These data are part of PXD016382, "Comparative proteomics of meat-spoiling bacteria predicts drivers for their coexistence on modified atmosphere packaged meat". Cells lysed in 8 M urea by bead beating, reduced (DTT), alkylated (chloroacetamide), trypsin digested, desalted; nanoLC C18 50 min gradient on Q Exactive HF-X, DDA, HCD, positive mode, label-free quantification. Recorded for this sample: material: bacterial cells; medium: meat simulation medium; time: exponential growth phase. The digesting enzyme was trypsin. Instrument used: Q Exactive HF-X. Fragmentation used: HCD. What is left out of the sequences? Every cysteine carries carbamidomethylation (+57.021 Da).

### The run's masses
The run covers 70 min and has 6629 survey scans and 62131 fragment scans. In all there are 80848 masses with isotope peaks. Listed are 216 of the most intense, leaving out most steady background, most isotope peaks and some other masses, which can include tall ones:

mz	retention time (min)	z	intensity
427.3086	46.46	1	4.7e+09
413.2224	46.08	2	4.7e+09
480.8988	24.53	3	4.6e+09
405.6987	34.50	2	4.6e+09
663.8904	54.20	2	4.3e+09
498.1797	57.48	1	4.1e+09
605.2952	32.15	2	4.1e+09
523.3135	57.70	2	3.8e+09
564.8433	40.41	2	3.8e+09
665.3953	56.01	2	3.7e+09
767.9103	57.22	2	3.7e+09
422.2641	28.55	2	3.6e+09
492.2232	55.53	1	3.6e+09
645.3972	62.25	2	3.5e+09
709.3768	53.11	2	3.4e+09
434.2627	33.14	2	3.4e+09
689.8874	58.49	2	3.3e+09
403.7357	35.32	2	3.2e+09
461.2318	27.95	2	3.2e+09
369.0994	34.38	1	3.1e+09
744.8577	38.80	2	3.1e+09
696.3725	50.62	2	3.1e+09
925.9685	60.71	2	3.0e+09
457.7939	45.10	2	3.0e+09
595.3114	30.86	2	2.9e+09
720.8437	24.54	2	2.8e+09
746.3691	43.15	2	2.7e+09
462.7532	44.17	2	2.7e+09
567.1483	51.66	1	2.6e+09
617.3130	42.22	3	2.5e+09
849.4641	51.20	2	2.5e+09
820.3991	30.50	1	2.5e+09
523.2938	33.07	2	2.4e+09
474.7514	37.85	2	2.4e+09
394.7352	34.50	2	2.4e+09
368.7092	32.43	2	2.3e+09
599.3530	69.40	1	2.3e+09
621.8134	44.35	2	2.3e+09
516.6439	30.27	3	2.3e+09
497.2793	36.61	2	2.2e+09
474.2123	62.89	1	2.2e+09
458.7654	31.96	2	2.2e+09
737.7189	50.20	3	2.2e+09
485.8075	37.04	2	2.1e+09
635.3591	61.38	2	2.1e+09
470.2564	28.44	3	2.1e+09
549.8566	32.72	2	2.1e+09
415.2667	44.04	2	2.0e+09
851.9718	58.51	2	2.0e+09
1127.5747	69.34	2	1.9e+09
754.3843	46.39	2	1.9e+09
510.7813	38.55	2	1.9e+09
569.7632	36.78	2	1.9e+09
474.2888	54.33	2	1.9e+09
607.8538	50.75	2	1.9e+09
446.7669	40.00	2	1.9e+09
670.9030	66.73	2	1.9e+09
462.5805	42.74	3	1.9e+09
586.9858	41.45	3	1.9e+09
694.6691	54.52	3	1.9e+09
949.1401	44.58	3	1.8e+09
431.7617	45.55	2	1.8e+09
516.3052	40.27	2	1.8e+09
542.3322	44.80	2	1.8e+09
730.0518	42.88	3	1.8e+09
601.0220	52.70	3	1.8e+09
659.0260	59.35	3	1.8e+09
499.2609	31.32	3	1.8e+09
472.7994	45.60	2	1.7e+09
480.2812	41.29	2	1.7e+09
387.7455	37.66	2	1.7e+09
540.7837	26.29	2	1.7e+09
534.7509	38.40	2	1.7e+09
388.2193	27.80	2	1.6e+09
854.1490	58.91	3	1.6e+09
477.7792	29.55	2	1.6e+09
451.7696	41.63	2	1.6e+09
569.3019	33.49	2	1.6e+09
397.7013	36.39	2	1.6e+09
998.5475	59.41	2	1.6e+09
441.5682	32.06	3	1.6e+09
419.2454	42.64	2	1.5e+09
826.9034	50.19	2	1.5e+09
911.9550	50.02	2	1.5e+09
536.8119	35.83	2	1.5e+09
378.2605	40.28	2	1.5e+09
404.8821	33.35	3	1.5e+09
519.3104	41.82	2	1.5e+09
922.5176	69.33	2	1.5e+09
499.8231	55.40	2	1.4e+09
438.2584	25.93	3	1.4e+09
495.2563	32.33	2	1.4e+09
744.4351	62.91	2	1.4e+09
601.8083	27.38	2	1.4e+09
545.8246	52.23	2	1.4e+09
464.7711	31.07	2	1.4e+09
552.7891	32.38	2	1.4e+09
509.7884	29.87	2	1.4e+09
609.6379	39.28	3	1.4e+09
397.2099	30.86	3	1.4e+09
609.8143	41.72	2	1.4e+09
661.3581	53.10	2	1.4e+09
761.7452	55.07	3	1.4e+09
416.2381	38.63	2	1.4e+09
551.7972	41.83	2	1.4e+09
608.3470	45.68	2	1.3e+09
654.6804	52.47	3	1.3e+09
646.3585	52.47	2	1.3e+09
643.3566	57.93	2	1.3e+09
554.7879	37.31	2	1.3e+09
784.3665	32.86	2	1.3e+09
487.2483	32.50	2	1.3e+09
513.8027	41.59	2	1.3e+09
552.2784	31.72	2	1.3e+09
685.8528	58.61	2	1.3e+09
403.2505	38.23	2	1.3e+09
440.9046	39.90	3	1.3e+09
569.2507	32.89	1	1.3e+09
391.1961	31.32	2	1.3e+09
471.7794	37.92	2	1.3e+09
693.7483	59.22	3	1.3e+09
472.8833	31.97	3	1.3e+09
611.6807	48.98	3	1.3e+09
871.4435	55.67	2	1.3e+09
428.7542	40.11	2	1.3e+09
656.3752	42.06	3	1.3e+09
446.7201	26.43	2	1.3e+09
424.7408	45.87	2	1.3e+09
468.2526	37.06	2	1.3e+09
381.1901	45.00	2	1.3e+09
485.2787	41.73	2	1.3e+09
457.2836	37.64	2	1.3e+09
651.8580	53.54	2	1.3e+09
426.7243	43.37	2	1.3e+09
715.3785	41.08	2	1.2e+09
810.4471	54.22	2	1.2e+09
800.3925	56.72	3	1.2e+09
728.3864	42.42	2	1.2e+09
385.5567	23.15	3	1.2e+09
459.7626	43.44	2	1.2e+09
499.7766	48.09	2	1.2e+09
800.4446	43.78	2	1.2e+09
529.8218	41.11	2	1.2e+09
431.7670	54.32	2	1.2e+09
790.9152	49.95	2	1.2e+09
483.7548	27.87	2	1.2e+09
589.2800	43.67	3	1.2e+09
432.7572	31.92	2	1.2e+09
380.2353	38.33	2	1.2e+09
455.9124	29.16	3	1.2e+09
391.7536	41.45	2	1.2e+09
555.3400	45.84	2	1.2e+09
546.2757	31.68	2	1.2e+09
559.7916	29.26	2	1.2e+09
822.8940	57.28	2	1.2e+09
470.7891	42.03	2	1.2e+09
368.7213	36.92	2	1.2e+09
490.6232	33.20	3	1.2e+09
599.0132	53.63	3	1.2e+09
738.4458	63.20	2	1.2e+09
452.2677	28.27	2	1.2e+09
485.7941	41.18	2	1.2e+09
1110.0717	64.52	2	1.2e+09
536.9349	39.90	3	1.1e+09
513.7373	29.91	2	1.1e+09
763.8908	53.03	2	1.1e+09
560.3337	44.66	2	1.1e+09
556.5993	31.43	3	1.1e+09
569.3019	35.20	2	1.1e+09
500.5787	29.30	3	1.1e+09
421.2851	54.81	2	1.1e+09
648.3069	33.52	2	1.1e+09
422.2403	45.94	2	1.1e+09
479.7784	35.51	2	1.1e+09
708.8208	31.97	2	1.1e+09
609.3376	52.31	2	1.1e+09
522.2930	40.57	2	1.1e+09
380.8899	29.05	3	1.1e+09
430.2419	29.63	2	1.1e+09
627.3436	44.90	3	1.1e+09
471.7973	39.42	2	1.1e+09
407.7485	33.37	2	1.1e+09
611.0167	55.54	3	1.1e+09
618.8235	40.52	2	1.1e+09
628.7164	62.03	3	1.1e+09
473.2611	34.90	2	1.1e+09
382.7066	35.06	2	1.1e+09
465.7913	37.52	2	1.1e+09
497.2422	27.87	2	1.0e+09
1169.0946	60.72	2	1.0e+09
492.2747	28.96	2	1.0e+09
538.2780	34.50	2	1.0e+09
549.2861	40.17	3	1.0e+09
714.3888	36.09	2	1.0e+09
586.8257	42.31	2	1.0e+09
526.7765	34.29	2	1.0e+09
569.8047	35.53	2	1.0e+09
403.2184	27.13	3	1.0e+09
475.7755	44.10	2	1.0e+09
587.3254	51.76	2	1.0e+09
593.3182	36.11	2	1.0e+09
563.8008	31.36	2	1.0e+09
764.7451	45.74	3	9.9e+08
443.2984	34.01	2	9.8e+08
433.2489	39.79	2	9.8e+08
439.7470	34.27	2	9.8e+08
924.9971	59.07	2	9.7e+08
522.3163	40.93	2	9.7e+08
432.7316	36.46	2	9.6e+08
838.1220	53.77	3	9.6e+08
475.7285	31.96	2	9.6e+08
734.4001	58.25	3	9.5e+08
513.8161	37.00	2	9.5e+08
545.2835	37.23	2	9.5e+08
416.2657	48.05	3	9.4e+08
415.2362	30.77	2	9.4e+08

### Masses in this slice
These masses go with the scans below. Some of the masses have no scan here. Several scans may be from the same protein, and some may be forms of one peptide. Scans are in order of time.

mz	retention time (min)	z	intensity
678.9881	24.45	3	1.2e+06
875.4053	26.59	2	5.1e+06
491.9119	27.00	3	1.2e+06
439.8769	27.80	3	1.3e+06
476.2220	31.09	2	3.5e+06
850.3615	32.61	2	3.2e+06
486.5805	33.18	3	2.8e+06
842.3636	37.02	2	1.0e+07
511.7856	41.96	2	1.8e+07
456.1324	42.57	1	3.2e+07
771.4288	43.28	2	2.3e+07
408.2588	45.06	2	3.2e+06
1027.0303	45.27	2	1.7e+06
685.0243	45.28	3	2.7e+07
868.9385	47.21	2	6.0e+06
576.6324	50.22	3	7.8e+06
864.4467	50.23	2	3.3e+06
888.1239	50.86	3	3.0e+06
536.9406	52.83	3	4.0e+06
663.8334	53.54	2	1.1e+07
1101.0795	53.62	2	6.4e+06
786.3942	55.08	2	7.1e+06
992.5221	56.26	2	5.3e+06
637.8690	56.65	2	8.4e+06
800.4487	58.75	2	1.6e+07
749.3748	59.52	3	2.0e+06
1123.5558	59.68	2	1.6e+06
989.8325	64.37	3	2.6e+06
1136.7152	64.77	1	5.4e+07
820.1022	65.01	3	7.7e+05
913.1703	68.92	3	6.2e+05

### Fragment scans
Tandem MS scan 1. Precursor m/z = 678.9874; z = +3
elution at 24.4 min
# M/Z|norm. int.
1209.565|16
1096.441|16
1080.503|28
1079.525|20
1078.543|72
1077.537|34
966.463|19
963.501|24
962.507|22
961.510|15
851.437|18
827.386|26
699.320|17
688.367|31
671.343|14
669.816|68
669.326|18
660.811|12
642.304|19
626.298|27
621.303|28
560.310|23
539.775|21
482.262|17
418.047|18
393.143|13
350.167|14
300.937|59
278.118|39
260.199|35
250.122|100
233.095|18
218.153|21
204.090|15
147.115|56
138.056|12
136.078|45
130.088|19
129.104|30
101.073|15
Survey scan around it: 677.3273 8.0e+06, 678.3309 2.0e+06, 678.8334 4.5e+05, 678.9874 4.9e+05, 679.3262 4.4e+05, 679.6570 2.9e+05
Annotation:
147.115: y1 +K
218.153: y2 +A
560.310: y5 +ENV
688.367: y6 +Q
851.437: y7 +Y
966.463: y8 +D
1080.503: y9 +N
642.304: b5
699.320: b6 +G
350.167: b6^2
827.386: b7 +Q
129.104: y1-H2O
130.088: y1-NH3
671.343: y6-NH3
393.143: internal-NDY
101.073: immonium Q
136.078: immonium Y
Best candidate: ERQNNGQQNDYQENVAK
ID confidence: 0.99
Other contenders: none close

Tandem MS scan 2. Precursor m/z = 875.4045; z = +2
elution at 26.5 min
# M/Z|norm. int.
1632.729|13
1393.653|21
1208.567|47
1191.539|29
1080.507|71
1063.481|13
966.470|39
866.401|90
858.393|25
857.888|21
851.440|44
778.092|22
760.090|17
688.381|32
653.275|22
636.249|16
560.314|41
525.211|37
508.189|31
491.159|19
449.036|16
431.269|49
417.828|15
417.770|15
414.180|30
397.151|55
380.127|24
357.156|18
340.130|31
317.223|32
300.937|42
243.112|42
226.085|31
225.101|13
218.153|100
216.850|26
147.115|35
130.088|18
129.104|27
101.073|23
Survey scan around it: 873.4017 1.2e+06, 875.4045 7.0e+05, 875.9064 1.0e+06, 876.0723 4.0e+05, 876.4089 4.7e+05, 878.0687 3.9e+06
Against scan 1, this peptide measures about 285.15 Da lighter. Recurring here: scan 1's y1, y2, y5, y6, y7, y8 and y9. Moved by the same mass: scan 1's b5 to 357.156 (b3 here), b6 to 414.180 (b4 here).
Annotation:
147.115: y1 +K
218.153: y2 +A
317.223: y3 +V
431.269: y4 +N
560.314: y5 +E
688.381: y6 +Q
851.440: y7 +Y
966.470: y8 +D
1080.507: y9 +N
1208.567: y10 +Q
1393.653: y12 +GQ
243.112: b2 +QN
357.156: b3 +N
414.180: b4 +G
129.104: y1-H2O
130.088: y1-NH3
1063.481: y9-NH3
1191.539: y10-NH3
225.101: b2-H2O
226.085: b2-NH3
340.130: b3-NH3
397.151: b4-NH3
525.211: b5-NH3
653.275: b6-NH3
101.073: a1
866.401: precursor-H2O^2
Best candidate: QNNGQQNDYQENVAK
ID confidence: 0.99
Other contenders: none close

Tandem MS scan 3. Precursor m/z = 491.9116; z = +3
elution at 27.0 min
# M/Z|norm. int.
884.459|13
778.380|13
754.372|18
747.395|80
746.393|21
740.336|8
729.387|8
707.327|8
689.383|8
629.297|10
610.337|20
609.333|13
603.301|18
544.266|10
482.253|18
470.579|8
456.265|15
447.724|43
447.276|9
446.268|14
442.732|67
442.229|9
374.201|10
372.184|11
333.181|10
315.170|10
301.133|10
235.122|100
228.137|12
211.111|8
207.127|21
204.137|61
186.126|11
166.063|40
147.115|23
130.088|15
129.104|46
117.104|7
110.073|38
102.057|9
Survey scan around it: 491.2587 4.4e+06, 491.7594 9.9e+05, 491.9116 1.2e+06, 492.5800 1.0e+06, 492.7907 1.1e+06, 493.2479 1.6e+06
Annotation:
147.115: y1 +K
629.297: y5
456.265: b4
603.301: b5 +M(ox)
130.088: y1-NH3
110.073: immonium H
Best candidate: RIEGM(ox)LEEDTHK
ID confidence: 0.90
Other contenders: none close

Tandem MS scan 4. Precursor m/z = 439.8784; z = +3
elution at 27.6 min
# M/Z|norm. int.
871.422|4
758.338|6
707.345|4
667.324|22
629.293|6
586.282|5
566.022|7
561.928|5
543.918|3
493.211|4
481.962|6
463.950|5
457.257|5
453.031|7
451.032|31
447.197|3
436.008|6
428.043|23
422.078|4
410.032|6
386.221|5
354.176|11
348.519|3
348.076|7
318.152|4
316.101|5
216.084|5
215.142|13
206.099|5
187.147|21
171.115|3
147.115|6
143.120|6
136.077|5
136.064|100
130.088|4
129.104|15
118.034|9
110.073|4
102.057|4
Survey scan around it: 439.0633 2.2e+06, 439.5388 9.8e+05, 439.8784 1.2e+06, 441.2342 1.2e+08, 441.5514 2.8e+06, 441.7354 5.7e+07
Compared with scan 3, this peptide measures about 156.10 Da lighter. Shared peaks include that scan's y1 and y5. Moved by the same mass: scan 3's b5 to 447.197 (b4 here).
Annotation:
147.115: y1 +K
629.293: y5
758.338: y6 +E
871.422: y7 +L
447.197: b4
129.104: y1-H2O
130.088: y1-NH3
215.142: a2
102.057: immonium E
110.073: immonium H
Best candidate: IEGM(ox)LEEDTHK
ID confidence: 0.90
Other contenders: none close

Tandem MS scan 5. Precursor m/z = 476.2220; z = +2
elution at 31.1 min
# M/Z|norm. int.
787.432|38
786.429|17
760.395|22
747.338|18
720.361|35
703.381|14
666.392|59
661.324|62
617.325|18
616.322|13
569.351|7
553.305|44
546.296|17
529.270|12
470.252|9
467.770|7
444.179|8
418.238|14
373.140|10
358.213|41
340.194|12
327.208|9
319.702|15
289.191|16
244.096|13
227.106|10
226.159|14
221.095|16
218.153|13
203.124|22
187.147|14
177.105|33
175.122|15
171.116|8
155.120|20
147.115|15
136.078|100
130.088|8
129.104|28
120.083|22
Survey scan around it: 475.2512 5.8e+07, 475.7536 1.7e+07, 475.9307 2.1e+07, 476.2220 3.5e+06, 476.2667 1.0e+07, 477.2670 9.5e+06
Annotation:
175.122: y1 +R
747.338: y6
177.105: a2
120.083: immonium F
Best candidate: GFNDDEVR
ID confidence: 0.85
Other contenders: something else, probability 0.15

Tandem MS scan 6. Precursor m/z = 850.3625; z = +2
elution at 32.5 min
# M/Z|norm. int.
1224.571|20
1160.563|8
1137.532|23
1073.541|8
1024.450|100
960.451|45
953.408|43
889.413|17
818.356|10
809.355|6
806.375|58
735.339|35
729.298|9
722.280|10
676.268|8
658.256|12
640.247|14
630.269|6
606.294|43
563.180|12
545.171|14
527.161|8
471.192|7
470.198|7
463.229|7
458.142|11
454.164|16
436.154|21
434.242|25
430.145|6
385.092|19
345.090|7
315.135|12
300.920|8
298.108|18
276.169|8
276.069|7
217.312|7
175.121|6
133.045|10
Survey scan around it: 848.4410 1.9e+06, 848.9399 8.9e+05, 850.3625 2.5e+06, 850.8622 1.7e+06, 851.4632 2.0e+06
Annotation:
175.121: y1 +R
276.169: y2 +T
434.242: y4 +SA
606.294: y6 +GD
735.339: y7 +E
806.375: y8 +A
953.408: y9 +M(ox)
1024.450: y10 +A
1137.532: y11 +I
1224.571: y12 +S
563.180: b5
676.268: b6 +I
889.413: y9-CH4SO
960.451: y10-CH4SO
1073.541: y11-CH4SO
1160.563: y12-CH4SO
298.108: b3-H2O
458.142: b4-H2O
545.171: b5-H2O
658.256: b6-H2O
729.298: b7-H2O
818.356: precursor-CH4SO^2
276.069: internal-DC
133.045: immonium C(cam)
Best candidate: EADCSIAM(ox)AEGDSATR
ID confidence: 0.99
Other contenders: none close

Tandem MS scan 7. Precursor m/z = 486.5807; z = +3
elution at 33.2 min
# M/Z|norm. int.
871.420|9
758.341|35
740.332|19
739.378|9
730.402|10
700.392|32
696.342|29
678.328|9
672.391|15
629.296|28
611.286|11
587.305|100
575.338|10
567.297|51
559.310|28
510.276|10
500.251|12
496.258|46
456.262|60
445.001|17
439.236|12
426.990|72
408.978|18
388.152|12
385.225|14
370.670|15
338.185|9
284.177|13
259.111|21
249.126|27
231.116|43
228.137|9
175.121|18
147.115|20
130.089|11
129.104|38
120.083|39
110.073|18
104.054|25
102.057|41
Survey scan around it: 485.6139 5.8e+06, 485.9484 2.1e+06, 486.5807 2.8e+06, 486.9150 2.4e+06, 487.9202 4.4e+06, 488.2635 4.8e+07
Relative to scan 3, this peptide measures about 15.99 Da lighter. Shared peaks include that scan's b4, y1 and y5. Shifted by that mass: scan 3's b5 to 587.305.
Annotation:
147.115: y1 +K
284.177: y2 +H
385.225: y3 +T
500.251: y4 +D
629.296: y5 +E
758.341: y6 +E
871.420: y7 +L
456.262: b4
587.305: b5 +M
700.392: b6 +L
129.104: y1-H2O
130.089: y1-NH3
611.286: y5-H2O
740.332: y6-H2O
370.670: y6-H2O^2
439.236: b4-NH3
559.310: a5
672.391: a6
102.057: immonium E
104.054: immonium M
110.073: immonium H
Best candidate: RIEGMLEEDTHK
ID confidence: 0.99
Other contenders: none close

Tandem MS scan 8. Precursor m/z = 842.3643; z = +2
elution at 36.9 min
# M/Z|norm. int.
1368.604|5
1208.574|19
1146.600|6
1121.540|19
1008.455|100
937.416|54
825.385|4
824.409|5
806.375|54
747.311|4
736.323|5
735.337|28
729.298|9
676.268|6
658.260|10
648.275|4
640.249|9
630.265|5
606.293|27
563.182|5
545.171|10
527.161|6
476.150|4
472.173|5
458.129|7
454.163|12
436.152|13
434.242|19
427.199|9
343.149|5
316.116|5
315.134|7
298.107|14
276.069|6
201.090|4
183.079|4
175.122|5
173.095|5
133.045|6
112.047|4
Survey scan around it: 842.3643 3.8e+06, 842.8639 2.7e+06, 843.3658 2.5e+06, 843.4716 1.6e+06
Against scan 6, this peptide measures about 16.00 Da lighter. Recurring here: scan 6's b5, b6, y1, y4, y6, y7 and y8. Shifted by that mass: scan 6's y9 to 937.416, y10 to 1008.455, y11 to 1121.540, y12 to 1208.574.
Annotation:
175.122: y1 +R
434.242: y4 +SAT
606.293: y6 +GD
735.337: y7 +E
806.375: y8 +A
937.416: y9 +M
1008.455: y10 +A
1121.540: y11 +I
1208.574: y12 +S
1368.604: y13 +C
201.090: b2 +EA
316.116: b3 +D
476.150: b4 +C
563.182: b5 +S
676.268: b6 +I
747.311: b7 +A
183.079: b2-H2O
298.107: b3-H2O
545.171: b5-H2O
658.260: b6-H2O
729.298: b7-H2O
173.095: a2
648.275: a6
276.069: internal-DC
133.045: immonium C(cam)
Best candidate: EADCSIAMAEGDSATR
ID confidence: 0.99
Other contenders: none close

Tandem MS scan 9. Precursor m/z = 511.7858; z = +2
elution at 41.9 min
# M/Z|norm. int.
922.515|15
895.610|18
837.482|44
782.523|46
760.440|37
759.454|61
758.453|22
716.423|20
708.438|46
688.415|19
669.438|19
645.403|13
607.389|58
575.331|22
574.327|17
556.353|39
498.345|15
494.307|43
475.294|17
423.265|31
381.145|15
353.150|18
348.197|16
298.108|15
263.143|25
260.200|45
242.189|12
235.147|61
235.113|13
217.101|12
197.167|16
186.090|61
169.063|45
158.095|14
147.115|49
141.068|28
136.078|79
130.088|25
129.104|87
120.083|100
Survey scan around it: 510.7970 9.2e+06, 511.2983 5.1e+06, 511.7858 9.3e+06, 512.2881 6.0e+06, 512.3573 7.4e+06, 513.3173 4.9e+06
Annotation:
147.115: y1 +K
260.200: y2 +L
423.265: y3 +Y
494.307: y4 +A
607.389: y5 +L
708.438: y6 +T
837.482: y7 +E
186.090: b2 +AN
129.104: y1-H2O
130.088: y1-NH3
169.063: b2-NH3
298.108: b3-NH3
158.095: a2
235.113: internal-AY
348.197: internal-LAY
136.078: immonium Y
Best candidate: ANETLAYLK
ID confidence: 0.99
Other contenders: none close
Likely co-fragmented peptide: KIILPQAIK (2+, m/z 512.36): b2 242.189, y5 556.353, y6 669.438, y7 782.523, y8 895.610

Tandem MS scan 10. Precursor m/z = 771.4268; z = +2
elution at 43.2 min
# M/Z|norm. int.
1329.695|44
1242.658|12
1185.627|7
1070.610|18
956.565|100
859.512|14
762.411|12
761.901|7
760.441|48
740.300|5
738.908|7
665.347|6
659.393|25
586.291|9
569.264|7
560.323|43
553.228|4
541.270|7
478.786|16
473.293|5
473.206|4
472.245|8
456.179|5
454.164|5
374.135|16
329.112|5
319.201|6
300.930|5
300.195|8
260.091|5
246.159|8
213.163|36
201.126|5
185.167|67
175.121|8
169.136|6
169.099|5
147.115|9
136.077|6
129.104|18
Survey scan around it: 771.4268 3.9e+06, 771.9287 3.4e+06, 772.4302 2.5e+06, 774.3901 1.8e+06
Annotation:
175.121: y1 +R
246.159: y2 +A
473.293: y4 +NI
560.323: y5 +S
659.393: y6 +V
760.441: y7 +T
859.512: y8 +V
956.565: y9 +P
478.786: y9^2
1070.610: y10 +N
1185.627: y11 +D
1242.658: y12 +G
1329.695: y13 +S
665.347: y13^2
213.163: b2 +VI
300.195: b3 +S
472.245: b5 +GD
586.291: b6 +N
569.264: b6-NH3
185.167: a2
201.126: internal-IS
260.091: internal-SGD
374.135: internal-SGDN
Best candidate: VISGDNPVTVSNIAR
ID confidence: 0.99
Other contenders: none close

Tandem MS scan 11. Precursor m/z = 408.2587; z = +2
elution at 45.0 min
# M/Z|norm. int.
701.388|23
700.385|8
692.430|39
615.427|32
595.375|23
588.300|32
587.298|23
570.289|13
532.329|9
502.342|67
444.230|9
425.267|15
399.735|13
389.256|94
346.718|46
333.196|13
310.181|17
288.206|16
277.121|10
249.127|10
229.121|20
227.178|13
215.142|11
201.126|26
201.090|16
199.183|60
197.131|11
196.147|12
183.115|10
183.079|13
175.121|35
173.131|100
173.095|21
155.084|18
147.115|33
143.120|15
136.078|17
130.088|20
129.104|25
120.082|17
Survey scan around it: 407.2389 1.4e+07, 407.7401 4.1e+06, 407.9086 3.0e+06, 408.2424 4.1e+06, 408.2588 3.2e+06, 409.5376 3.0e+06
Annotation:
175.121: y1 +R
288.206: y2 +I
389.256: y3 +T
502.342: y4 +L
615.427: y5 +L
201.090: b2 +EA
183.079: b2-H2O
173.095: a2
Best candidate: EALLTIR
ID confidence: 0.99
Other contenders: none close

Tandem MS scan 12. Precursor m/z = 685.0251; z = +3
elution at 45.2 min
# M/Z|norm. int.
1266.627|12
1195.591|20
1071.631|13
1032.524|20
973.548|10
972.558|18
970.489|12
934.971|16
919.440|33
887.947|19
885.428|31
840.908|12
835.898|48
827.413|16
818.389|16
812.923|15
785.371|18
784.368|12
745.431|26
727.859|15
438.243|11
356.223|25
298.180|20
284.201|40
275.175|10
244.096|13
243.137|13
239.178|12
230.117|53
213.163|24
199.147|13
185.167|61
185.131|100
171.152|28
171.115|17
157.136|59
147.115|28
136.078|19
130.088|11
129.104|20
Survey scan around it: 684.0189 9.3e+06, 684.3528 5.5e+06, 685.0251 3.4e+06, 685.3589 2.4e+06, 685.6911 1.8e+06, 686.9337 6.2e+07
Annotation:
147.115: y1 +K
275.175: y2 +Q
438.243: y3 +Y
818.389: y6 +HDQ
919.440: y7 +T
1032.524: y8 +L
1195.591: y9 +Y
1266.627: y10 +A
727.859: y12^2 +ST
785.371: y13^2 +D
835.898: y14^2 +T
885.428: y15^2 +V
934.971: y16^2 +V
970.489: y17^2 +A
185.131: b2 +IA
284.201: b3 +V
129.104: y1-H2O
130.088: y1-NH3
157.136: a2
171.115: internal-AV
171.152: internal-VV-CO
199.147: internal-VV
244.096: internal-DQ
136.078: immonium Y
Best candidate: IAVVTDSTAYLTHDQYQK
ID confidence: 0.99
Other contenders: none close

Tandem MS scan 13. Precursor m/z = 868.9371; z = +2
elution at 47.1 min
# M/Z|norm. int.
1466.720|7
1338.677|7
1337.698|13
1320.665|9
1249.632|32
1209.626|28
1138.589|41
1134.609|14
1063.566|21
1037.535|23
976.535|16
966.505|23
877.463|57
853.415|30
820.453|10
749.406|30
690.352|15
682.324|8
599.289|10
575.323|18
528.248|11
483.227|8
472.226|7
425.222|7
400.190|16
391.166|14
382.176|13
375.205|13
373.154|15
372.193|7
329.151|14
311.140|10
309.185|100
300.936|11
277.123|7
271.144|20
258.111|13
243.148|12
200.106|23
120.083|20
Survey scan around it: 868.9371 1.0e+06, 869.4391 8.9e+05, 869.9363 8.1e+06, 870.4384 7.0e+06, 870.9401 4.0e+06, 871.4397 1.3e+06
Annotation:
375.205: y3 +NNK
575.323: y5 +SL
690.352: y6 +D
853.415: y7 +Y
966.505: y8 +L
1037.535: y9 +A
1138.589: y10 +T
1209.626: y11 +A
1337.698: y12 +Q
1466.720: y13 +E
200.106: b3 +AAG
271.144: b4 +A
400.190: b5 +E
528.248: b6 +Q
599.289: b7 +A
243.148: y2-H2O
1320.665: y12-NH3
382.176: b5-H2O
682.324: b8-H2O
372.193: a5
258.111: internal-EQ
311.140: internal-AEQ-H2O
329.151: internal-AEQ
Best candidate: AAGAEQATALYDSLNNK
ID confidence: 0.99
Other contenders: none close
Likely co-fragmented peptide: EFNVDASVGAPQVSYR (2+, m/z 869.94): b2 277.123, b3 391.166, y3 425.222, y6 749.406, y8 877.463, y9 976.535, y10 1063.566, y11 1134.609, y12 1249.632

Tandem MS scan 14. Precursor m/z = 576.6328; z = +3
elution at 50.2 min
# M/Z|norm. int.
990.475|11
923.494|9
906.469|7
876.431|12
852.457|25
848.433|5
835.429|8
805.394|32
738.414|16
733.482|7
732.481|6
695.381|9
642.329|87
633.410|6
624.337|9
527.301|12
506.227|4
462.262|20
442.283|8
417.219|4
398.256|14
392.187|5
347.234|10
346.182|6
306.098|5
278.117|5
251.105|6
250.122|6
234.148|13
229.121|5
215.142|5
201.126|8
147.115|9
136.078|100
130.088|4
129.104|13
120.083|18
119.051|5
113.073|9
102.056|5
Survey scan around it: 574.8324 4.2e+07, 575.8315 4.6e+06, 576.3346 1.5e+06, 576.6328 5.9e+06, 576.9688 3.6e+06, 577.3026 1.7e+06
Annotation:
147.115: y1 +K
234.148: y2 +S
347.234: y3 +L
462.262: y4 +D
738.414: y6 +YI
852.457: y7 +N
923.494: y8 +A
398.256: b4
527.301: b5 +E
642.329: b6 +D
805.394: b7 +Y
876.431: b8 +A
990.475: b9 +N
129.104: y1-H2O
130.088: y1-NH3
835.429: y7-NH3
906.469: y8-NH3
848.433: a8
201.126: internal-LS
229.121: internal-ID
250.122: internal-NY-CO
278.117: internal-NY
392.187: internal-YID
506.227: internal-NYID
102.056: immonium E
136.078: immonium Y
Best candidate: RAGLEDYANYIDLSK
ID confidence: 0.99
Other contenders: none close

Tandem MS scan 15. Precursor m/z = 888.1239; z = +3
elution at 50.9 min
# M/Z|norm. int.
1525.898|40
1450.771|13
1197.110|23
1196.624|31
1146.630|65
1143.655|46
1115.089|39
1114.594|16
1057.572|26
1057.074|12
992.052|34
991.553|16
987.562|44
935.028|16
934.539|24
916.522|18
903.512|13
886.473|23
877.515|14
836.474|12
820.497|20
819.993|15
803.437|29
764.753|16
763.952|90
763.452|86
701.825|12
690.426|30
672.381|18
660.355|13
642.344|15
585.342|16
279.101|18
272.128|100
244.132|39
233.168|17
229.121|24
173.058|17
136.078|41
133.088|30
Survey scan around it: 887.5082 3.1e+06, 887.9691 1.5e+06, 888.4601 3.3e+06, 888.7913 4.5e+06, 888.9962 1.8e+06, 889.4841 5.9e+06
Annotation: none made
Best candidate: none found

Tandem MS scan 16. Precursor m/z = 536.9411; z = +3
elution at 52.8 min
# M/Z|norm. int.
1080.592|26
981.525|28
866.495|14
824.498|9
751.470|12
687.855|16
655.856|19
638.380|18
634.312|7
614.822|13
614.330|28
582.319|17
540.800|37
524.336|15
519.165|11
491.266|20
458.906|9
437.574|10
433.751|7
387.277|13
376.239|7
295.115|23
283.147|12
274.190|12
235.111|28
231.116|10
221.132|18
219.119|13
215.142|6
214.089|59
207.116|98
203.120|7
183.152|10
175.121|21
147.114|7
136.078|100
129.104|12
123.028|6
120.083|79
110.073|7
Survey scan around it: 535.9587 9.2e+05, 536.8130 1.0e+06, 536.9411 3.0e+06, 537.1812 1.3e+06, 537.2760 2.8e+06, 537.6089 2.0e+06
Annotation:
175.121: y1 +R
274.190: y2 +V
387.277: y3 +L
524.336: y4 +H
638.380: y5 +N
751.470: y6 +L
376.239: y6^2
866.495: y7 +D
433.751: y7^2
981.525: y8 +D
491.266: y8^2
1080.592: y9 +V
540.800: y9^2
687.855: y11^2 +FM(ox)
458.906: y11^3
235.111: b2 +AY
655.856: y11-CH4SO^2
207.116: a2
295.115: internal-FM(ox)
110.073: immonium H
120.083: immonium F
136.078: immonium Y
Best candidate: AYFM(ox)VDDLNHLVR
ID confidence: 0.99
Other contenders: none close

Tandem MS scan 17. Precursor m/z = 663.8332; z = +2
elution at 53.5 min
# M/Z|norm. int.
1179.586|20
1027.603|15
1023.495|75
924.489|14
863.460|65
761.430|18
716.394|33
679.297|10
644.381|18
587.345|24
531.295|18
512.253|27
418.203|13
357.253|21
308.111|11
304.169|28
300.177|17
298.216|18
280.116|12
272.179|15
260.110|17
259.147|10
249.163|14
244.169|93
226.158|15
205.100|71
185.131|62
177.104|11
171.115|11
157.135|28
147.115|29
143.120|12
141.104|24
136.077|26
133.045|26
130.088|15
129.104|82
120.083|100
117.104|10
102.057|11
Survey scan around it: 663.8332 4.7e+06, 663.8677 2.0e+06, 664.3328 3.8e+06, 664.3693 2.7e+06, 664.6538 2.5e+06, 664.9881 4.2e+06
Annotation:
147.115: y1 +K
244.169: y2 +P
357.253: y3 +L
587.345: y5 +TE
716.394: y6 +E
863.460: y7 +F
1023.495: y8 +C
512.253: y8^2
1179.586: y10 +GV
205.100: b2 +FG
304.169: b3 +V
129.104: y1-H2O
130.088: y1-NH3
226.158: y2-H2O
177.104: a2
260.110: internal-VC
280.116: internal-CF-CO
308.111: internal-CF
102.057: immonium E
120.083: immonium F
133.045: immonium C(cam)
Best candidate: FGVCFETELPK
ID confidence: 0.99
Other contenders: none close

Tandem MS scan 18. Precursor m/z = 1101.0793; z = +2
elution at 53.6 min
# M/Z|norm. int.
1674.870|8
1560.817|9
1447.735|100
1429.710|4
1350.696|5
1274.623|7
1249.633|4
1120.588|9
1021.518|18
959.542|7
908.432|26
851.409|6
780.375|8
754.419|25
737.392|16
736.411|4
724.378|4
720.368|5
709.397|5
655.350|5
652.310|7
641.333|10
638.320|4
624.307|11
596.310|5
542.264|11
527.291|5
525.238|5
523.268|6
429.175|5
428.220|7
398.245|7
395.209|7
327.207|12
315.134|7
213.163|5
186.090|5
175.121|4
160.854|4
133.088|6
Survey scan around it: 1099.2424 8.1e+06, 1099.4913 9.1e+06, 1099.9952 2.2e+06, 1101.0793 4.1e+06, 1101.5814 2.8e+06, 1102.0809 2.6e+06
Annotation:
175.121: y1 +R
395.209: y3 +GY
523.268: y4 +Q
652.310: y5 +E
780.375: y6 +Q
851.409: y7 +A
908.432: y8 +G
1021.518: y9 +L
1120.588: y10 +V
1249.633: y11 +E
1447.735: y13 +PT
724.378: y13^2
1560.817: y14 +L
1674.870: y15 +N
213.163: b2 +LV
327.207: b3 +N
398.245: b4 +A
527.291: b5 +E
641.333: b6 +N
754.419: b7 +L
624.307: b6-NH3
736.411: b7-H2O
737.392: b7-NH3
186.090: internal-NA
315.134: internal-NAE
428.220: internal-AENL
429.175: internal-NAEN
Best candidate: LVNAENLPTEVLGAQEQGYR
ID confidence: 0.99
Other contenders: none close

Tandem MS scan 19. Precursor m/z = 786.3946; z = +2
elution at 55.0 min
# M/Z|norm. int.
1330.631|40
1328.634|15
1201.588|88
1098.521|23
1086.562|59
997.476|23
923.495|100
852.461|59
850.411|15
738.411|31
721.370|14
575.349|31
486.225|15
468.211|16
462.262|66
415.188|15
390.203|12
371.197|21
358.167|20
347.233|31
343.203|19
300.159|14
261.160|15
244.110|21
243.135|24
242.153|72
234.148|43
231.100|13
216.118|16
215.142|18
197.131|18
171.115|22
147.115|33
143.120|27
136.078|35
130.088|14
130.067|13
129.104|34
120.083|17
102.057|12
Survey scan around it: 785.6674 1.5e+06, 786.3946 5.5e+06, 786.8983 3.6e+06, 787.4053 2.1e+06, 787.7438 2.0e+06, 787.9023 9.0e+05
Relative to scan 14, this peptide measures about 156.10 Da lighter. The peaks in common include scan 14's y1, y2, y3, y4, y6, y7 and y8. Moved by the same mass: scan 14's b4 to 242.153 (b3 here), b5 to 371.197 (b4 here), b6 to 486.225 (b5 here).
Annotation:
147.115: y1 +K
234.148: y2 +S
347.233: y3 +L
462.262: y4 +D
575.349: y5 +I
738.411: y6 +Y
852.461: y7 +N
923.495: y8 +A
1086.562: y9 +Y
1201.588: y10 +D
1330.631: y11 +E
242.153: b3 +AGL
371.197: b4 +E
486.225: b5 +D
129.104: y1-H2O
130.088: y1-NH3
468.211: b5-H2O
343.203: a4
143.120: internal-GL-CO
171.115: internal-GL
215.142: internal-LE-CO
243.135: internal-LE
300.159: internal-GLE
358.167: internal-LED
415.188: internal-GLED
102.057: immonium E
136.078: immonium Y
Best candidate: AGLEDYANYIDLSK
ID confidence: 0.99
Other contenders: none close

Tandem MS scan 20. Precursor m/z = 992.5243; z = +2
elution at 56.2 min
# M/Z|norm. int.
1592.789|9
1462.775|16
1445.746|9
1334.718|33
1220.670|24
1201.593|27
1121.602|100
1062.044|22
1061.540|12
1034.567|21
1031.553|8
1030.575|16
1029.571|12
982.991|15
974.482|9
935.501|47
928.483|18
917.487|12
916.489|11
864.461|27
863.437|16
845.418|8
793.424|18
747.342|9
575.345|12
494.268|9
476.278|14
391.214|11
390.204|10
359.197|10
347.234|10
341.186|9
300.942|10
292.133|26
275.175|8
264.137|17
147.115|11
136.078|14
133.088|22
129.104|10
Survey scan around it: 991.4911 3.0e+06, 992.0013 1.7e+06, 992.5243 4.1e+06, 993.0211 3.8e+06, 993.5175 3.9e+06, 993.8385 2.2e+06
Annotation:
147.115: y1 +K
347.234: y3 +SI
476.278: y4 +E
575.345: y5 +V
793.424: y7 +SM
864.461: y8 +A
935.501: y9 +A
1034.567: y10 +V
1121.602: y11 +S
1220.670: y12 +V
1334.718: y13 +N
1462.775: y14 +Q
359.197: b4
863.437: b8
129.104: y1-H2O
917.487: y9-H2O
1445.746: y14-NH3
341.186: b4-H2O
747.342: b7-NH3
845.418: b8-H2O
136.078: immonium Y
Best candidate: ISGTYQNVSVAASMVESIK
ID confidence: 0.99
Other contenders: none close
Likely co-fragmented peptide: QYVCDTSVILNDALDAGK (2+, m/z 991.49): y3 275.175, b2 292.133, y4 390.204, y9 916.489, y10 1029.571, b14 1592.789

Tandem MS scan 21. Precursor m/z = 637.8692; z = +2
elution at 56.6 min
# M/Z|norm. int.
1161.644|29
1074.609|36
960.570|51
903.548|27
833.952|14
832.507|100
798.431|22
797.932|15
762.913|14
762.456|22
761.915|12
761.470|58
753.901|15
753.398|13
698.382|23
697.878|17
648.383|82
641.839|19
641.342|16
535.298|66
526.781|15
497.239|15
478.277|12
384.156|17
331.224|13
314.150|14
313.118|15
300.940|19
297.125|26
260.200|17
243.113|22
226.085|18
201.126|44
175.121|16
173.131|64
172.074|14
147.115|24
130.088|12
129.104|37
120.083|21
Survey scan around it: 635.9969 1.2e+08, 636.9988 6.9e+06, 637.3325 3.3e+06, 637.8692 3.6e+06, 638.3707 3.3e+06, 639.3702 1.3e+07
Annotation:
147.115: y1 +K
260.200: y2 +L
478.277: y4 +SM
535.298: y5 +G
648.383: y6 +L
761.470: y7 +I
832.507: y8 +A
903.548: y9 +A
960.570: y10 +G
1074.609: y11 +N
1161.644: y12 +S
201.126: b2 +LS
129.104: y1-H2O
130.088: y1-NH3
497.239: b6-NH3
173.131: a2
172.074: internal-NG
243.113: internal-NGA
314.150: internal-NGAA
Best candidate: LSNGAAILGSMLK
ID confidence: 0.99
Other contenders: none close

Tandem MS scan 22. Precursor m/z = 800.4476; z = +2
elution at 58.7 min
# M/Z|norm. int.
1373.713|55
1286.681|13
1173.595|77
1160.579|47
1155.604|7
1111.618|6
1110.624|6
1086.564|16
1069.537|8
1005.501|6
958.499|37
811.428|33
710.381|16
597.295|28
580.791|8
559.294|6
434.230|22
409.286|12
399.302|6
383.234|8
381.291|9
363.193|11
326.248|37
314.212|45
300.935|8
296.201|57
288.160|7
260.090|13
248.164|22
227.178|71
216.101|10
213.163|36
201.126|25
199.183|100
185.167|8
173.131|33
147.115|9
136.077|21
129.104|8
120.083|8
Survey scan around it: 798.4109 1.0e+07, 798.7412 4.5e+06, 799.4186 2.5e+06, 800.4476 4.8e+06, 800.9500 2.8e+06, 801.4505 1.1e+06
Annotation:
147.115: y1 +K
248.164: y2 +T
363.193: y3 +D
434.230: y4 +A
597.295: y5 +Y
710.381: y6 +L
811.428: y7 +T
958.499: y8 +F
1086.564: y9 +Q
1173.595: y10 +S
1286.681: y11 +I
1373.713: y12 +S
227.178: b2 +IL
314.212: b3 +S
129.104: y1-H2O
1069.537: y9-NH3
296.201: b3-H2O
409.286: b4-H2O
199.183: a2
173.131: internal-LS-CO
201.126: internal-LS
216.101: internal-SQ
288.160: internal-SIS
120.083: immonium F
136.077: immonium Y
Best candidate: ILSISQFTLYADTK
ID confidence: 0.99
Other contenders: none close

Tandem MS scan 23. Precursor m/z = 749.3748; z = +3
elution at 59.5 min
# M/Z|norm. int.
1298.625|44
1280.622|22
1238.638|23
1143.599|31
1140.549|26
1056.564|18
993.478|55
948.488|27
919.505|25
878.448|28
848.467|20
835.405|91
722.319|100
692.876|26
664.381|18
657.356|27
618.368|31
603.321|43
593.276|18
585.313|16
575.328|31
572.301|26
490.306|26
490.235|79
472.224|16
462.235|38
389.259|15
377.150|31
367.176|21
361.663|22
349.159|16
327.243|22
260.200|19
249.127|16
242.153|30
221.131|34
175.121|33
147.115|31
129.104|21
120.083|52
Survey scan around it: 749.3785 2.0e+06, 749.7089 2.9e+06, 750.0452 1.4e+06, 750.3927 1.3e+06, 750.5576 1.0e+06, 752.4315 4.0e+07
Annotation:
175.121: y1 +R
389.259: y3 +TL
490.306: y4 +T
618.368: y5 +Q
878.448: y7 +EM
993.478: y8 +D
1140.549: y9 +F
1298.625: y11 +GT
367.176: b4
593.276: b6 +PE
722.319: b7 +E
361.663: b7^2
835.405: b8 +I
948.488: b9 +L
1280.622: y11-H2O
221.131: internal-TF-CO
249.127: internal-TF
120.083: immonium F
Best candidate: HGATPEEILGTFDEMQTTLR
ID confidence: 0.99
Other contenders: none close

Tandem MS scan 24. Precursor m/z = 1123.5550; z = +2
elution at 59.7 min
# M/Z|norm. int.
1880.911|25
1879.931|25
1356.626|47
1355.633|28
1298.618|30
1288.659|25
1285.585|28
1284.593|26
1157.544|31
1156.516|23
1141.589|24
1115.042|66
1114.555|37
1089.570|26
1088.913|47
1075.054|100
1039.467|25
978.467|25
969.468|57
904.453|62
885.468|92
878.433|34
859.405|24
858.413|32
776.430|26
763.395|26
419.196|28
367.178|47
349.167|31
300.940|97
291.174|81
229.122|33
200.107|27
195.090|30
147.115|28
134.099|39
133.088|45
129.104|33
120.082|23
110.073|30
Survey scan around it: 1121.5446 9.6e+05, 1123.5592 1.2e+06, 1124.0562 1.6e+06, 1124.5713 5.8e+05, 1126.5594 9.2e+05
Annotation:
1298.618: y11
1879.931: y16
195.090: b2 +HG
367.178: b4 +AT
349.167: b4-H2O
1114.555: precursor-H2O^2
1115.042: precursor-NH3^2
110.073: immonium H
120.082: immonium F
Best candidate: HGATPEEILGTFDEMQTTLR
ID confidence: 0.60
Other contenders: something else, probability 0.40

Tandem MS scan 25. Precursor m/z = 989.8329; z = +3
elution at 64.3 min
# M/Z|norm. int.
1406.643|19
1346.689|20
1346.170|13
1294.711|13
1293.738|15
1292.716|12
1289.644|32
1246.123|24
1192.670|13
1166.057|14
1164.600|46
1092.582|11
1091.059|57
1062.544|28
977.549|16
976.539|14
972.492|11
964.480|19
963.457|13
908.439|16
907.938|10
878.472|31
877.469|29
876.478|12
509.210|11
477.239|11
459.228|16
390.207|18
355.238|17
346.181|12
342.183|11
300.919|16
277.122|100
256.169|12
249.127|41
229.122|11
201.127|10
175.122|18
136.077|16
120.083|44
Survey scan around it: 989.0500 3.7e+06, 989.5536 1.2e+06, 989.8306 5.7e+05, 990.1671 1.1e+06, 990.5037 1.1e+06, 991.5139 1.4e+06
Annotation:
175.122: y1 +R
963.457: y8
1406.643: y13
907.938: y17^2
964.480: y18^2 +I
1062.544: y20^2 +PV
1091.059: y21^2 +G
1164.600: y22^2 +F
1246.123: y23^2 +Y
1289.644: y24^2 +S
1346.170: y25^2 +L
277.122: b2 +FE
390.207: b3 +L
477.239: b4 +S
459.228: b4-H2O
249.127: a2
201.127: internal-LS
229.122: internal-VE
120.083: immonium F
136.077: immonium Y
908.439: y17^2 isotope
Best candidate: FELSYFGPVIGTHLGEGSLGMAWVEDR
ID confidence: 0.90
Other contenders: none close

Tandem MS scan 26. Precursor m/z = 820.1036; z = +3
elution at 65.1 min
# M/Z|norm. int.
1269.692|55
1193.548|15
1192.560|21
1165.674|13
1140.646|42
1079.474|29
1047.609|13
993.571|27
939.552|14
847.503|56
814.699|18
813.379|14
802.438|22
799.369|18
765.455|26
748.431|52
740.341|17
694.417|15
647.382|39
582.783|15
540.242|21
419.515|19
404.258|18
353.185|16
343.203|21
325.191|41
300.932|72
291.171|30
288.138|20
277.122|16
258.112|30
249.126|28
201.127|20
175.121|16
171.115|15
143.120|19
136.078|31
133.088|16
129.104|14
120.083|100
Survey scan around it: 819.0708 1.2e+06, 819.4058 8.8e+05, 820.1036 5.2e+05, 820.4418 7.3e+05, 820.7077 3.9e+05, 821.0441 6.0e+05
Annotation:
291.171: y3 +SGK
404.258: y4 +L
647.382: y7 +GSV
748.431: y8 +T
847.503: y9 +V
1047.609: y11 +SI
1079.474: b10
540.242: b10^2
1192.560: b11 +I
129.104: y1-H2O
740.341: b14-H2O^2
120.083: immonium F
136.078: immonium Y
Best candidate: MIGHYFGTGDIFASIVTGSVLSGK at M+1
ID confidence: 0.90
Other contenders: none close

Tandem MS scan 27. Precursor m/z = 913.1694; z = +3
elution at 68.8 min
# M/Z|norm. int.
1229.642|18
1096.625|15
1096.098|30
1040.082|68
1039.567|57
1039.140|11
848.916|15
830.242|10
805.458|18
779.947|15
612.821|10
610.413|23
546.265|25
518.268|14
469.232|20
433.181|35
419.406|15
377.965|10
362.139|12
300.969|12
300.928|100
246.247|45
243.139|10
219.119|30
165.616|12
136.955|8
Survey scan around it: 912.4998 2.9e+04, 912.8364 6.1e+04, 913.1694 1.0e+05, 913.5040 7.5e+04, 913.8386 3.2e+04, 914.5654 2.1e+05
Annotation:
610.413: y5
1229.642: y10
805.458: y14^2
1039.567: y18^2
1096.098: y19^2 +L
362.139: b3 +M(ox)VD
433.181: b4 +A
546.265: b5 +I
219.119: a2
518.268: a5
469.232: internal-PELE
Best candidate: M(ox)VDAILPELEPLAVFEIDDPIRPK at M+1
ID confidence: 0.90
Other contenders: none close

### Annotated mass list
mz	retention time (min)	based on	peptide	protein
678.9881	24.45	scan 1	ERQNNGQQNDYQENVAK	Cation-translocating P-type ATPase (A0AAW9JVL0)
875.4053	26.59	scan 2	QNNGQQNDYQENVAK	Cation-translocating P-type ATPase (A0AAW9JVL0)
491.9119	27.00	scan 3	RIEGM(ox)LEEDTHK	DegV family protein (A0AAW9JYS1)
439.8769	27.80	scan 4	IEGM(ox)LEEDTHK	DegV family protein (A0AAW9JYS1)
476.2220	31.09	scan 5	GFNDDEVR	Cation-translocating P-type ATPase (A0AAW9JVL0)
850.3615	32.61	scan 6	EADCSIAM(ox)AEGDSATR	Cation-translocating P-type ATPase (A0AAW9JVL0)
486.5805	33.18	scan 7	RIEGMLEEDTHK	DegV family protein (A0AAW9JYS1)
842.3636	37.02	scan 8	EADCSIAMAEGDSATR	Cation-translocating P-type ATPase (A0AAW9JVL0)
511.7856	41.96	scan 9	ANETLAYLK	Cation-translocating P-type ATPase (A0AAW9JVL0)
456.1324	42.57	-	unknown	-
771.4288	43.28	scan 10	VISGDNPVTVSNIAR	Cation-translocating P-type ATPase (A0AAW9JVL0)
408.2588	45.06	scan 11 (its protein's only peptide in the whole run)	EALLTIR	DUF1801 domain-containing protein (A0AAW9JSD4) (rests on one peptide)
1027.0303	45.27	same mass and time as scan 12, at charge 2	IAVVTDSTAYLTHDQYQK	DegV family protein (A0AAW9JYS1)
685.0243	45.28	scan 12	IAVVTDSTAYLTHDQYQK	DegV family protein (A0AAW9JYS1)
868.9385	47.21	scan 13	AAGAEQATALYDSLNNK	dtd
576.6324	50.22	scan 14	RAGLEDYANYIDLSK	Cation-translocating P-type ATPase (A0AAW9JVL0)
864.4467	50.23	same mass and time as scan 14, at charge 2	RAGLEDYANYIDLSK	Cation-translocating P-type ATPase (A0AAW9JVL0)
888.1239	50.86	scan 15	unknown	-
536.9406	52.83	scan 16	AYFM(ox)VDDLNHLVR	DegV family protein (A0AAW9JYS1)
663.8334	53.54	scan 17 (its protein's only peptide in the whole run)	FGVCFETELPK	pyridoxal kinase (A0AAW9JLA6) (rests on one peptide)
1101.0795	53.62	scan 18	LVNAENLPTEVLGAQEQGYR	Cation-translocating P-type ATPase (A0AAW9JVL0)
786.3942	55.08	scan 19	AGLEDYANYIDLSK	Cation-translocating P-type ATPase (A0AAW9JVL0)
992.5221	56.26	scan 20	ISGTYQNVSVAASMVESIK	DegV family protein (A0AAW9JYS1)
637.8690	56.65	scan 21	LSNGAAILGSMLK	DegV family protein (A0AAW9JYS1)
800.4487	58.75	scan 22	ILSISQFTLYADTK	dtd
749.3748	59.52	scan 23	HGATPEEILGTFDEMQTTLR	DegV family protein (A0AAW9JYS1)
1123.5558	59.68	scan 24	HGATPEEILGTFDEMQTTLR (uncertain)	DegV family protein (A0AAW9JYS1), if the peptide is right
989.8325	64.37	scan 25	FELSYFGPVIGTHLGEGSLGMAWVEDR	DegV family protein (A0AAW9JYS1)
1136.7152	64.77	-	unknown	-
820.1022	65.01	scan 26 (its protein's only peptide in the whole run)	MIGHYFGTGDIFASIVTGSVLSGK at M+1	pyridoxal kinase (A0AAW9JLA6) (rests on one peptide)
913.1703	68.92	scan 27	M(ox)VDAILPELEPLAVFEIDDPIRPK at M+1	Cation-translocating P-type ATPase (A0AAW9JVL0)

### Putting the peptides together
- Scans 1, 2, 5, 6, 8, 9, 10, 14, 18, 19 and 27: 10 peptides of Cation-translocating P-type ATPase (RAK27_03330, A0AAW9JVL0). These scans cover residues 17-33, 389-408, 420-452, 460-497 and 543-558 of its 775 residues.
- Scans 3, 4, 7, 12, 16, 20, 21, 23 and 25: 8 peptides of DegV family protein (RAK27_08935, A0AAW9JYS1). These scans cover residues 3-20, 92-110, 136-168, 172-184, 211-222 and 255-281 of its 288 residues. Scan 24 may belong here too.
- Scans 13 and 22: 2 peptides of D-aminoacyl-tRNA deacylase (dtd, A0AAW9K3Q5). These scans cover residues 73-86 and 96-112 of its 148 residues.
- Scans 17 and 26: 2 peptides of pyridoxal kinase (RAK27_01480, A0AAW9JLA6). These scans cover residues 211-234 and 263-273 of its 279 residues.